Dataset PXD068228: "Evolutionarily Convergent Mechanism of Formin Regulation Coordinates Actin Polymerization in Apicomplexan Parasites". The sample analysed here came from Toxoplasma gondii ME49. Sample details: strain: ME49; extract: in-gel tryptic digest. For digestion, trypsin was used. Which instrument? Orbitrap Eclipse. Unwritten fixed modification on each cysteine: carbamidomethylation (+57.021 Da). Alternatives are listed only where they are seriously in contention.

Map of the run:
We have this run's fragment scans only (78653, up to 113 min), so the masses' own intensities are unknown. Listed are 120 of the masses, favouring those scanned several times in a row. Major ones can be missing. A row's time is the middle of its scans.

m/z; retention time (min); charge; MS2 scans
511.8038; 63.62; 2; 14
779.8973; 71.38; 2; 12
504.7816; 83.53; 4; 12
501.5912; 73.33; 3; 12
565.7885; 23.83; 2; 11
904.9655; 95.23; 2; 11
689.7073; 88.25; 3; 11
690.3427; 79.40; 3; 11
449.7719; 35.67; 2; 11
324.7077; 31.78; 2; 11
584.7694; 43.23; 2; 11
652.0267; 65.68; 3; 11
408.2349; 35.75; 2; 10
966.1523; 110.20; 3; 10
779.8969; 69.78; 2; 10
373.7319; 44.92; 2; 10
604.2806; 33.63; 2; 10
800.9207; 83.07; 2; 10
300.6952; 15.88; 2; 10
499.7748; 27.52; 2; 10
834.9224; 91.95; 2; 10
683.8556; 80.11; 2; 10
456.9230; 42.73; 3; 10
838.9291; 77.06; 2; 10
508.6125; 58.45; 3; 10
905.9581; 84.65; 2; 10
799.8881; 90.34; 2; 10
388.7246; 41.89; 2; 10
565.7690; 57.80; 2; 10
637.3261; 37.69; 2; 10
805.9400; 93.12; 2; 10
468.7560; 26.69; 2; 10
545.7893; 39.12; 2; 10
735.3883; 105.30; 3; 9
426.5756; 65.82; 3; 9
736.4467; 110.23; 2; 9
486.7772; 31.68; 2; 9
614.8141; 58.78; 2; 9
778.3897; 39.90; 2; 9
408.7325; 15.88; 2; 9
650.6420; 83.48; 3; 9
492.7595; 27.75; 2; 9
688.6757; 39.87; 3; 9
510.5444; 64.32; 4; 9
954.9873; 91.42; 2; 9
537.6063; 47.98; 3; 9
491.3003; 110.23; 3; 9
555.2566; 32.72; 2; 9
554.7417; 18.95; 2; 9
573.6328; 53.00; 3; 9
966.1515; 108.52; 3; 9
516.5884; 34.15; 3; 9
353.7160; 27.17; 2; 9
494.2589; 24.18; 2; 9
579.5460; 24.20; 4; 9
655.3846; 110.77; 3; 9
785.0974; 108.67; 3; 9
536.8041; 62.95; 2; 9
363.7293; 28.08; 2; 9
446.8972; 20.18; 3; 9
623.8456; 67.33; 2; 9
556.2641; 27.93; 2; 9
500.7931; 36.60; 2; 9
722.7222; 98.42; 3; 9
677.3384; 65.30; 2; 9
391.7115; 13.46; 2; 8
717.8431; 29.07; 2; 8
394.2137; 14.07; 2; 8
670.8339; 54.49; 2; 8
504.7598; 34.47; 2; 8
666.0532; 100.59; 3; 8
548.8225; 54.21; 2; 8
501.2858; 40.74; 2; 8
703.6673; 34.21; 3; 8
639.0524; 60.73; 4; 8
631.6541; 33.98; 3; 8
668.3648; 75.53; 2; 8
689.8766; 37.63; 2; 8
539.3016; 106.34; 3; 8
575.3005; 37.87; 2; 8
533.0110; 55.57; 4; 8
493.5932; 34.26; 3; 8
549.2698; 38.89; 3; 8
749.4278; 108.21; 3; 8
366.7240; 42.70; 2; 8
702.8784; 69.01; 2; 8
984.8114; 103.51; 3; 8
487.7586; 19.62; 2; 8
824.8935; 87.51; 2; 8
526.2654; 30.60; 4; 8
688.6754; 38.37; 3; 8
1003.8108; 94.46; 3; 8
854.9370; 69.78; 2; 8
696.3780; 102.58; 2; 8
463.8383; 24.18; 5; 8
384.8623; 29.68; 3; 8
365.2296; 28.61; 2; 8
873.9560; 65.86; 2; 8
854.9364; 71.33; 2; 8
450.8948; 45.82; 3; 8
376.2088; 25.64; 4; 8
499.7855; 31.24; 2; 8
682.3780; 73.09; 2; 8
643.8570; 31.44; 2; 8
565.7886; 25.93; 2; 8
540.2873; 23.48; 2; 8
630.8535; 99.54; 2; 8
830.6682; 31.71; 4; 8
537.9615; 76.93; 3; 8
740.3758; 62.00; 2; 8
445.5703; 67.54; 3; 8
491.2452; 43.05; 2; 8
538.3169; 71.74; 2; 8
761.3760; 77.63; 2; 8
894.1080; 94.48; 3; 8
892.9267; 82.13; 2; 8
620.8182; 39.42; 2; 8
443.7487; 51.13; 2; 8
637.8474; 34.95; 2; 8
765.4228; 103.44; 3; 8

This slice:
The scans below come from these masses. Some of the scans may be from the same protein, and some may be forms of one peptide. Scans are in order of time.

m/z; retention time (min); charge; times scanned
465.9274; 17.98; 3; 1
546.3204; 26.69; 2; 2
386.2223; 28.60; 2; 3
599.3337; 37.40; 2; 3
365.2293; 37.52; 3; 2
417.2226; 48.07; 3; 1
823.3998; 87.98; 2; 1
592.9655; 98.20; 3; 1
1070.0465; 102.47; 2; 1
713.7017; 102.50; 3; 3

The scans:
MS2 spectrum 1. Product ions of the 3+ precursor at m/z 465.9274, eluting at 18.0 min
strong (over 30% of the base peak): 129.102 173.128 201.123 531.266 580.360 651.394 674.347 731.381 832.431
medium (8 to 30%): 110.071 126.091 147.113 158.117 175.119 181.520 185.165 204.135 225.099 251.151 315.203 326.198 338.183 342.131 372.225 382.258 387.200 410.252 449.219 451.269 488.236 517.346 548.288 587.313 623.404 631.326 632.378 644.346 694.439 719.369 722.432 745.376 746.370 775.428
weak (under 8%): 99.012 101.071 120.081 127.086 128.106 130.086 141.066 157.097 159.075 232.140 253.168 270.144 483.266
Peptide: RPGVLGAASSQGPAK (prob. 99%)
From: Rhoptry kinase family protein ROP25 (ROP25, S8GEC6)
What each peak is: 101.071 = imm Q, 129.102 = y1-H2O, 130.086 = y1-NH3, 147.113 = y1, 201.123 = y2-NH3, 253.168 = b5-H2O++, 315.203 = y3, 326.198 = b7++, 372.225 = y4, 382.258 = a4, 410.252 = b4, 580.360 = b6, 587.313 = y6, 651.394 = b7, 674.347 = y7, 694.439 = a8, 722.432 = b8, 745.376 = y8

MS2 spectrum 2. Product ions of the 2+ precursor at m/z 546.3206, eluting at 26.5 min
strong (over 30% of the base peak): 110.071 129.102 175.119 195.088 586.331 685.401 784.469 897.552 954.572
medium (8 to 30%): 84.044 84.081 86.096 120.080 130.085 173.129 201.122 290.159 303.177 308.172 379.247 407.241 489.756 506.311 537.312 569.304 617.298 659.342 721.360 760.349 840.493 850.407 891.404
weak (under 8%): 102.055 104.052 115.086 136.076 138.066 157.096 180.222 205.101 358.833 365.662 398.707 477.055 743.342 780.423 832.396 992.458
Peptide: HGLVVPQSVR (prob. 99%)
From: Rhoptry kinase family protein ROP25 (ROP25, S8GEC6)
What each peak is: 84.044 = imm Q-NH3, 86.096 = imm L/I, 110.071 = imm H, 175.119 = y1, 195.088 = b2, 290.159 = b3-H2O, 308.172 = b3, 379.247 = a4, 407.241 = b4, 506.311 = b5, 537.312 = p-H2O++, 569.304 = y5-NH3, 586.331 = y5, 685.401 = y6, 784.469 = y7, 897.552 = y8, 954.572 = y9

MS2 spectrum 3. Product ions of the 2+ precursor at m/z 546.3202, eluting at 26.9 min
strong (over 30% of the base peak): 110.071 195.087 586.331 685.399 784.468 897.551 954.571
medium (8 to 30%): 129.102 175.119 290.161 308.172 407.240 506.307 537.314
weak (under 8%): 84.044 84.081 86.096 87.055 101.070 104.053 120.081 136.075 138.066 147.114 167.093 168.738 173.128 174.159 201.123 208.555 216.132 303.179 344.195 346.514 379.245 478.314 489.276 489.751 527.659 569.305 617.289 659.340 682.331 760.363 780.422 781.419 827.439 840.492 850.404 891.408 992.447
Same precursor as scan 2 and at about the same time. Recurring here: scan 2's b4, b5, y1, y5, y6, y7, y8 and y9.
Peptide: HGLVVPQSVR (prob. 99%)
From: Rhoptry kinase family protein ROP25 (ROP25, S8GEC6)
What each peak is: 84.044 = imm Q-NH3, 86.096 = imm L/I, 101.070 = imm Q, 110.071 = imm H, 167.093 = a2, 175.119 = y1, 195.087 = b2, 290.161 = b3-H2O, 308.172 = b3, 344.195 = y3-NH3, 379.245 = a4, 407.240 = b4, 478.314 = a5, 489.276 = y4, 506.307 = b5, 537.314 = p-H2O++, 569.305 = y5-NH3, 586.331 = y5, 685.399 = y6, 784.468 = y7, 897.551 = y8, 954.571 = y9

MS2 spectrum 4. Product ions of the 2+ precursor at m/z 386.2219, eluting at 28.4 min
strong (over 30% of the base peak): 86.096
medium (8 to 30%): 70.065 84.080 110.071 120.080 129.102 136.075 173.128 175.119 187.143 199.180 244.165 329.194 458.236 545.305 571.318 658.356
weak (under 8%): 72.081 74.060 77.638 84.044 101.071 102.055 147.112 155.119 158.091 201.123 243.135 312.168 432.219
Peptide: LSLEGPR (prob. 99%)
From: Rhoptry kinase family protein ROP25 (ROP25, S8GEC6)
What each peak is: 70.065 = imm P, 84.044 = imm E-H2O, 86.096 = imm L/I, 102.055 = imm E, 158.091 = y1-NH3, 173.128 = a2, 175.119 = y1, 201.123 = b2, 243.135 = internal LE, 312.168 = y3-NH3, 329.194 = y3, 458.236 = y4, 571.318 = y5, 658.356 = y6

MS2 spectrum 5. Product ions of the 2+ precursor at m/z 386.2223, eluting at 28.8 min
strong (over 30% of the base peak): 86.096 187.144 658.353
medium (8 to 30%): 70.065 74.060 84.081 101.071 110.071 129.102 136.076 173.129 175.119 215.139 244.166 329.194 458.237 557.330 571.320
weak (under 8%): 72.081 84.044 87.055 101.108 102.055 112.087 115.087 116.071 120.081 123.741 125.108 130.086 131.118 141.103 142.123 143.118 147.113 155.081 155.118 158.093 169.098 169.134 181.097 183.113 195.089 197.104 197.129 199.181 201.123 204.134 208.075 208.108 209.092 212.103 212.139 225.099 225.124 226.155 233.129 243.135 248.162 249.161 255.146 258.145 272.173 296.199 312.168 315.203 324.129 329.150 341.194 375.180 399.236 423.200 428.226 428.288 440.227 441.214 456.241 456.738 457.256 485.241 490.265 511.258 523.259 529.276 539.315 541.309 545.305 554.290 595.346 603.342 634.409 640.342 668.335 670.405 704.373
The same precursor as scan 4 and at about the same time. Shared peaks include that scan's b2, y1, y3, y4, y5 and y6.
Peptide: LSLEGPR (prob. 99%)
From: Rhoptry kinase family protein ROP25 (ROP25, S8GEC6)
What each peak is: 70.065 = imm P, 84.044 = imm E-H2O, 86.096 = imm L/I, 102.055 = imm E, 112.087 = imm R-NH3, 155.081 = internal GP, 158.093 = y1-NH3, 173.129 = a2, 175.119 = y1, 183.113 = b2-H2O, 201.123 = b2, 215.139 = internal LE-CO, 225.124 = internal LE-H2O, 243.135 = internal LE, 255.146 = y2-NH3, 272.173 = y2, 296.199 = b3-H2O, 312.168 = y3-NH3, 329.194 = y3, 440.227 = y4-H2O, 441.214 = y4-NH3, 458.237 = y4, 554.290 = y5-NH3, 571.320 = y5, 640.342 = y6-H2O, 658.353 = y6
Probable co-eluting peptide: LLQPYISHGK, charge 3, m/z 385.89; its peaks: 147.113 = y1, 204.134 = y2, 341.194 = y3, 428.226 = y4, 541.309 = y5, 704.373 = y6

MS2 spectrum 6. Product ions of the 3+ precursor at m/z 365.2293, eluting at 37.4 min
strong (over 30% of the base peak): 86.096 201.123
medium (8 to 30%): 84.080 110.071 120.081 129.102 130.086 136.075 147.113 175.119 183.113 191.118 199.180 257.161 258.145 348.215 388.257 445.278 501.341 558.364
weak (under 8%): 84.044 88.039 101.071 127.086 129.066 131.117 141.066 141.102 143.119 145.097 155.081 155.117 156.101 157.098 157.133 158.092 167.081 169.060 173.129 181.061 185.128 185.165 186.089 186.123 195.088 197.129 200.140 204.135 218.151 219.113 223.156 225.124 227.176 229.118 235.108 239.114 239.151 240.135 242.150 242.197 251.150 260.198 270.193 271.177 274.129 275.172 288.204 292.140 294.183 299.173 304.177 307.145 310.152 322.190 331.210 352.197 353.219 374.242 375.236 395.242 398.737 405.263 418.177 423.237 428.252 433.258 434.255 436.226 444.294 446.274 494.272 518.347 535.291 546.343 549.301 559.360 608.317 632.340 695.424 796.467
Peptide: LIATHIANLK (prob. 99%)
From: Rhoptry kinase family protein ROP25 (ROP25, S8GEC6)
What each peak is: 84.080 = imm K-NH3, 86.096 = imm L/I, 110.071 = imm H, 129.102 = y1-H2O, 130.086 = y1-NH3, 147.113 = y1, 199.180 = a2, 227.176 = b2, 260.198 = y2, 292.140 = internal ATH-H2O, 299.173 = internal IAN, 310.152 = internal ATH, 322.190 = internal HIA, 348.215 = y6++, 352.197 = internal THI, 374.242 = y3, 398.737 = y7++, 423.237 = internal IATH, 428.252 = y4-NH3, 434.255 = y8++, 445.278 = y4, 558.364 = y5, 695.424 = y6, 796.467 = y7

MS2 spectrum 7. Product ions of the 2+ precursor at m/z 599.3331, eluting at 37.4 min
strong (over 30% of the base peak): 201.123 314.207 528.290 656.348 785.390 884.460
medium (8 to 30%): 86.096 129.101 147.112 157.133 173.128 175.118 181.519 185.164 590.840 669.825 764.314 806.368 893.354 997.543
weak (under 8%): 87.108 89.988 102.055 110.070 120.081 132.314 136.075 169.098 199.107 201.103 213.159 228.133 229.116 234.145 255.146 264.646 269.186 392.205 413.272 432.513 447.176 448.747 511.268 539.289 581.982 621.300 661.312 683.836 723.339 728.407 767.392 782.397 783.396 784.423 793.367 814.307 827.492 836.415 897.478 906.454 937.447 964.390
Peptide: SLLVEGAPQQR (prob. 99%)
From: Rhoptry kinase family protein ROP25 (ROP25, S8GEC6)
What each peak is: 86.096 = imm L/I, 102.055 = imm E, 169.098 = internal AP, 173.128 = a2, 175.118 = y1, 185.164 = internal LV-CO, 201.123 = b2, 213.159 = internal LV, 229.116 = internal VE, 314.207 = b3, 413.272 = b4, 511.268 = y4-NH3, 528.290 = y4, 656.348 = y6, 785.390 = y7, 884.460 = y8, 997.543 = y9

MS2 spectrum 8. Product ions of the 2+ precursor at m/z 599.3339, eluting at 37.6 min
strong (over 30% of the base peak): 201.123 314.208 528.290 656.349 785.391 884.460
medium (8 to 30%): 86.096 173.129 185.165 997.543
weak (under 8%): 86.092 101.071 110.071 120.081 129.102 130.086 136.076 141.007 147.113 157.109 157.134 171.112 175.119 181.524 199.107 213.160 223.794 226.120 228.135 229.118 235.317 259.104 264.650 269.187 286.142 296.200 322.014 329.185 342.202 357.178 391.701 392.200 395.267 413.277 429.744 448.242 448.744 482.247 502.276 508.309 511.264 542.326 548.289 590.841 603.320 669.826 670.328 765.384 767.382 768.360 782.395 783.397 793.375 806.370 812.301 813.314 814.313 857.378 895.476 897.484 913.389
The same precursor as scan 7 and at about the same time. Recurring here: scan 7's b3, b4, y1, y4, y6, y7, y8 and y9.
Peptide: SLLVEGAPQQR (prob. 99%)
From: Rhoptry kinase family protein ROP25 (ROP25, S8GEC6)
What each peak is: 86.096 = imm L/I, 101.071 = imm Q, 157.109 = y1-H2O, 173.129 = a2, 175.119 = y1, 185.165 = internal LV-CO, 201.123 = b2, 213.160 = internal LV, 226.120 = internal PQ, 229.118 = internal VE, 286.142 = internal VEG, 296.200 = b3-H2O, 314.208 = b3, 342.202 = internal LVE, 357.178 = internal VEGA, 395.267 = b4-H2O, 413.277 = b4, 511.264 = y4-NH3, 528.290 = y4, 656.349 = y6, 767.382 = y7-H2O, 768.360 = y7-NH3, 785.391 = y7, 884.460 = y8, 997.543 = y9

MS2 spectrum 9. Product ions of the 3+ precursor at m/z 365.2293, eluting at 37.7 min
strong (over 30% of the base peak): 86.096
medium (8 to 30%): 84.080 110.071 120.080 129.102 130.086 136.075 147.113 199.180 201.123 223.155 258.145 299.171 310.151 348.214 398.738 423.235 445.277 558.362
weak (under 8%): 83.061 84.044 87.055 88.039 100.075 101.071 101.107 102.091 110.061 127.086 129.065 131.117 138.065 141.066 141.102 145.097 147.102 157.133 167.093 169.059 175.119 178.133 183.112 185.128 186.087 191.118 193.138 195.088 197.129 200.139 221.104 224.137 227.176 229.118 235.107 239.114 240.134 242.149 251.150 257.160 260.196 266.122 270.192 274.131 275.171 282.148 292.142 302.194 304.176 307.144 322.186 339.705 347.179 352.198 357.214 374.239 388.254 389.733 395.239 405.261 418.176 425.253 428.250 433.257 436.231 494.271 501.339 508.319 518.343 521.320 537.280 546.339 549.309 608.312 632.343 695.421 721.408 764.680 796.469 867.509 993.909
Same precursor as scan 6 and at about the same time. The peaks in common include scan 6's y2, y3, y4, y5, y6, y6++, y7 and y7++.
Peptide: LIATHIANLK (prob. 99%)
From: Rhoptry kinase family protein ROP25 (ROP25, S8GEC6)
What each peak is: 84.080 = imm K-NH3, 86.096 = imm L/I, 87.055 = imm N, 101.107 = imm K, 110.071 = imm H, 129.102 = y1-H2O, 130.086 = y1-NH3, 147.113 = y1, 157.133 = internal IA-CO, 185.128 = internal IA, 186.087 = internal AN, 199.180 = a2, 221.104 = internal TH-H2O, 223.155 = internal HI-CO, 227.176 = b2, 239.114 = internal TH, 251.150 = internal HI, 260.196 = y2, 292.142 = internal ATH-H2O, 299.171 = internal IAN, 310.151 = internal ATH, 322.186 = internal HIA, 339.705 = y6-NH3++, 348.214 = y6++, 352.198 = internal THI, 357.214 = y3-NH3, 374.239 = y3, 389.733 = y7-H2O++, 398.738 = y7++, 423.235 = internal IATH, 425.253 = y8-H2O++, 428.250 = y4-NH3, 436.231 = internal HIAN, 445.277 = y4, 558.362 = y5, 695.421 = y6, 796.469 = y7, 867.509 = y8

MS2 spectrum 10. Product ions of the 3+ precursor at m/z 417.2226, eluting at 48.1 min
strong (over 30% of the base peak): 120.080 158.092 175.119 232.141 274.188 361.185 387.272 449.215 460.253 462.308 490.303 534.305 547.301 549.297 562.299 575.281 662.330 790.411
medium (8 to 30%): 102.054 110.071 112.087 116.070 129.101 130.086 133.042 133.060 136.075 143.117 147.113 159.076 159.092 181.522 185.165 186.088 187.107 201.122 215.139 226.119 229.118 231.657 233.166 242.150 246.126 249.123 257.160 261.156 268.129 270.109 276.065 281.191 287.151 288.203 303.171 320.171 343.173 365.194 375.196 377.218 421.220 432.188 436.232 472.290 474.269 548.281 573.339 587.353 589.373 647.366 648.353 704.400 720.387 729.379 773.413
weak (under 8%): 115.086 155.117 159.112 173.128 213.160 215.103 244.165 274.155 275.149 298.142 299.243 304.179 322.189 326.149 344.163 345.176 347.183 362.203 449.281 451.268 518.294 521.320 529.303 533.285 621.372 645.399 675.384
Peptide: RYELLDVEGR (prob. 99%)
From: Rhoptry kinase family protein ROP25 (ROP25, S8GEC6)
What each peak is: 102.054 = imm E, 112.087 = imm R-NH3, 136.075 = imm Y, 158.092 = y1-NH3, 175.119 = y1, 232.141 = y2, 320.171 = b2, 343.173 = y3-H2O, 361.185 = y3, 421.220 = a3, 432.188 = b3-NH3, 449.215 = b3, 460.253 = y4, 534.305 = a4, 562.299 = b4, 575.281 = y5, 675.384 = b5, 790.411 = b6

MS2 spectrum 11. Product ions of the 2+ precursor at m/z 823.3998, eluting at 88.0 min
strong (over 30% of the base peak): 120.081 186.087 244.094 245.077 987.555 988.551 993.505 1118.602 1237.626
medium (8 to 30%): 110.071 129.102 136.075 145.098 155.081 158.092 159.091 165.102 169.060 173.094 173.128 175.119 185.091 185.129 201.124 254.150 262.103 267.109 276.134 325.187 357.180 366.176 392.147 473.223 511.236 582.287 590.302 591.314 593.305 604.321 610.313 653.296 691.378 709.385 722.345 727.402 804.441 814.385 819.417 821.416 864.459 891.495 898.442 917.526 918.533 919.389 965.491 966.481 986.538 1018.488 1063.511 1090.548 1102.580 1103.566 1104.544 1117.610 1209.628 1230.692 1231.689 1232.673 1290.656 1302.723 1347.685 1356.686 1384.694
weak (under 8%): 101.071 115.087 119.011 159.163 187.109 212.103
Peptide: ATVDQLVHEPFFQD (prob. 99%)
From: Rhoptry kinase family protein ROP25 (ROP25, S8GEC6)
What each peak is: 101.071 = imm Q, 110.071 = imm H, 120.081 = imm F, 145.098 = a2, 155.081 = b2-H2O, 173.094 = b2, 244.094 = y2-H2O, 245.077 = y2-NH3, 254.150 = b3-H2O, 262.103 = y2, 357.180 = internal DQL, 366.176 = internal VHE, 392.147 = y3-NH3, 653.296 = y5, 709.385 = b7-H2O, 727.402 = b7, 814.385 = p-H2O++, 864.459 = b8, 919.389 = y7, 993.505 = b9, 1090.548 = b10, 1209.628 = a11, 1237.626 = b11, 1384.694 = b12

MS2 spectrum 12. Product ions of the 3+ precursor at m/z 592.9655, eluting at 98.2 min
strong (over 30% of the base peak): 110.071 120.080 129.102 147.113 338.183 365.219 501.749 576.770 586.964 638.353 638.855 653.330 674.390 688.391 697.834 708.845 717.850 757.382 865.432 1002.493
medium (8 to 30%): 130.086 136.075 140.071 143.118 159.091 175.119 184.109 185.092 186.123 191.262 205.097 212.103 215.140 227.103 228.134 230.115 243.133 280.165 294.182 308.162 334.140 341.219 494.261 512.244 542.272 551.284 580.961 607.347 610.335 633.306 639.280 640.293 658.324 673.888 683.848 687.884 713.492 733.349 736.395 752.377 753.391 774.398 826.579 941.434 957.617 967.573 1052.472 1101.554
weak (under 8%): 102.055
Peptide: QTLEGFVHEELEAFK (prob. 99%)
From: Rhoptry kinase family protein ROP25 (ROP25, S8GEC6)
What each peak is: 102.055 = imm E, 110.071 = imm H, 120.080 = imm F, 129.102 = y1-H2O, 130.086 = y1-NH3, 147.113 = y1, 205.097 = internal GF, 212.103 = b2-H2O, 215.140 = internal TL, 230.115 = b2, 243.133 = internal LE, 294.182 = y2, 334.140 = internal EGF, 365.219 = y3, 494.261 = y4, 501.749 = y8++, 551.284 = y9++, 576.770 = b10-H2O++, 586.964 = p-H2O+++, 607.347 = y5, 653.330 = y11++, 658.324 = b6-H2O, 697.834 = b12-H2O++, 708.845 = y12-H2O++, 717.850 = y12++, 733.349 = b13-H2O++, 736.395 = y6, 757.382 = b7-H2O, 774.398 = y13++, 865.432 = y7, 1002.493 = y8, 1101.554 = y9

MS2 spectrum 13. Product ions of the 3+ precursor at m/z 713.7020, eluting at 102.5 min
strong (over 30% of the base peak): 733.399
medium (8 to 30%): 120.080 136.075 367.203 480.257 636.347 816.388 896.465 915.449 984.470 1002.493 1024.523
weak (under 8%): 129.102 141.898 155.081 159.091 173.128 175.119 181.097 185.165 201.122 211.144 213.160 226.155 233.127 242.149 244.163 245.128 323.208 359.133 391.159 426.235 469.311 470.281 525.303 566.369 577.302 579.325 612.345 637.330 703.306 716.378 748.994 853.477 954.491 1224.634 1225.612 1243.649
Peptide: AGFDPSAGLVSLQYPGVSAFR (prob. 99%)
From: Rhoptry kinase family protein ROP25 (ROP25, S8GEC6)
What each peak is: 120.080 = imm F, 136.075 = imm Y, 155.081 = internal PG, 173.128 = internal SL-CO, 175.119 = y1, 185.165 = internal LV-CO, 201.122 = internal SL, 213.160 = internal LV, 242.149 = internal LQ, 367.203 = y7++, 391.159 = b4, 426.235 = internal PSAGL, 480.257 = y4, 525.303 = internal PSAGLV, 579.325 = y5, 636.347 = y6, 703.306 = b8, 716.378 = y7-NH3, 733.399 = y7, 816.388 = b9, 896.465 = y8, 915.449 = b10, 984.470 = b11-H2O, 1002.493 = b11, 1024.523 = y9, 1224.634 = y11, 1225.612 = b13-H2O

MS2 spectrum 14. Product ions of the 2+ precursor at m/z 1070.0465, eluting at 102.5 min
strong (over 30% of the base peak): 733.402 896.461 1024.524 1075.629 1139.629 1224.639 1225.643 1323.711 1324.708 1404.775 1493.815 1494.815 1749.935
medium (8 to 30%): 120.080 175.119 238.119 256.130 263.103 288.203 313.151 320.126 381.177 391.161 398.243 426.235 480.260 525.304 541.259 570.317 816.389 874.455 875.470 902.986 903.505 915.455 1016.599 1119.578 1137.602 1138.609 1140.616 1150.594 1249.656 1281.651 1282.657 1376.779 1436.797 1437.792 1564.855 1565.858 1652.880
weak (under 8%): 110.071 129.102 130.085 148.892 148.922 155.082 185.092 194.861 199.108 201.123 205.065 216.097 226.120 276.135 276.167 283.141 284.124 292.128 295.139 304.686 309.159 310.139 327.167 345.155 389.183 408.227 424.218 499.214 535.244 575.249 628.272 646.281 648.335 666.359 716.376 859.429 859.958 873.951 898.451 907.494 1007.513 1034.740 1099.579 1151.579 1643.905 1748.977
The same neutral mass as scan 13, in a different charge state and at about the same time. Recurring here: scan 13's b9, b10, y1, y4, y7, y8, y9 and y11.
Peptide: AGFDPSAGLVSLQYPGVSAFR (prob. 99%)
From: Rhoptry kinase family protein ROP25 (ROP25, S8GEC6)
What each peak is: 120.080 = imm F, 175.119 = y1, 216.097 = internal SAG, 238.119 = internal PSA-H2O, 256.130 = internal PSA, 276.135 = b3, 313.151 = internal PSAG, 320.126 = internal GFD, 389.183 = internal QYP, 391.161 = b4, 426.235 = internal PSAGL, 480.260 = y4, 525.304 = internal PSAGLV, 575.249 = b6, 628.272 = b7-H2O, 646.281 = b7, 716.376 = y7-NH3, 733.402 = y7, 816.389 = b9, 896.461 = y8, 915.455 = b10, 1024.524 = y9, 1137.602 = y10, 1138.609 = y10 13C, 1224.639 = y11, 1225.643 = y11 13C, 1323.711 = y12, 1436.797 = y13, 1493.815 = y14, 1564.855 = y15

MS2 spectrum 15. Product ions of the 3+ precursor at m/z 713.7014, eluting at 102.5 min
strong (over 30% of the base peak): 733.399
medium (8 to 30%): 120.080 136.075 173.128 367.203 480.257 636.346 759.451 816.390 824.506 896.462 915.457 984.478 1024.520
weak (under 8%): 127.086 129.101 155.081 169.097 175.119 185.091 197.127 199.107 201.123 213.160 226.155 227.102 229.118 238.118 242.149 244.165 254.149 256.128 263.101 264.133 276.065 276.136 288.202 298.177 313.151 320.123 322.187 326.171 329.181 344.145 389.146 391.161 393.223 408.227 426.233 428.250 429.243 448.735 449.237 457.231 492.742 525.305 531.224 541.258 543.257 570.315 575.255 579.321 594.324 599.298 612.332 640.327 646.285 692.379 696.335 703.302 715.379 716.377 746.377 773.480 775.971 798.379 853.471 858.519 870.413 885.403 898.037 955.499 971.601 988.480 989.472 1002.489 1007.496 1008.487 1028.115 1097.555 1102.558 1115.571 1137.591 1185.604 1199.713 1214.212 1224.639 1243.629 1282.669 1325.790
The same precursor as scan 13 and at about the same time. Recurring here: that scan's y4, y5, y6, y7, y7++, y8, y9 and y11.
Peptide: AGFDPSAGLVSLQYPGVSAFR (prob. 99%)
From: Rhoptry kinase family protein ROP25 (ROP25, S8GEC6)
What each peak is: 120.080 = imm F, 127.086 = internal PG-CO, 136.075 = imm Y, 155.081 = internal PG, 173.128 = internal SL-CO, 175.119 = y1, 185.091 = internal PS, 201.123 = internal SL, 213.160 = internal LV, 238.118 = internal PSA-H2O, 242.149 = internal LQ, 254.149 = internal PGV, 256.128 = internal PSA, 263.101 = internal FD, 276.136 = b3, 313.151 = internal PSAG, 320.123 = internal GFD, 322.187 = y2, 329.181 = internal SLQ, 367.203 = y7++, 391.161 = b4, 393.223 = y3, 426.233 = internal PSAGL, 428.250 = internal VSLQ, 448.735 = y8++, 449.237 = y8++ 13C, 480.257 = y4, 525.305 = internal PSAGLV, 579.321 = y5, 636.346 = y6, 646.285 = b7, 703.302 = b8, 716.377 = y7-NH3, 733.399 = y7, 798.379 = b9-H2O, 816.390 = b9, 896.462 = y8, 915.457 = b10, 984.478 = b11-H2O, 1002.489 = b11, 1007.496 = y9-NH3, 1024.520 = y9, 1097.555 = b12-H2O, 1115.571 = b12, 1224.639 = y11, 1243.629 = b13

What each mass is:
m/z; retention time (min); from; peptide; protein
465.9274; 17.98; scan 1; RPGVLGAASSQGPAK; ROP25
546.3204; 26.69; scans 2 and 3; HGLVVPQSVR; ROP25
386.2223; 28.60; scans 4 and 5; LSLEGPR; ROP25
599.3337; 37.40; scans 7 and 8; SLLVEGAPQQR; ROP25
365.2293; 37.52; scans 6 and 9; LIATHIANLK; ROP25
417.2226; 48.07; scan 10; RYELLDVEGR; ROP25
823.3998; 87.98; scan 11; ATVDQLVHEPFFQD; ROP25
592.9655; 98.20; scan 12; QTLEGFVHEELEAFK; ROP25
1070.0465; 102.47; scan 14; AGFDPSAGLVSLQYPGVSAFR; ROP25
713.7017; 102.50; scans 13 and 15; AGFDPSAGLVSLQYPGVSAFR; ROP25

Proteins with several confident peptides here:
- Scans 1, 2, 3, 4, 5, 6, 7, 8, 9, 10, 11, 12, 13, 14 and 15: 9 peptides of Rhoptry kinase family protein ROP25 (ROP25, S8GEC6). These scans cover residues 372-378, 506-552, 675-684, 862-876, 892-901, 1068-1077 and 1109-1122 of its 1122 residues.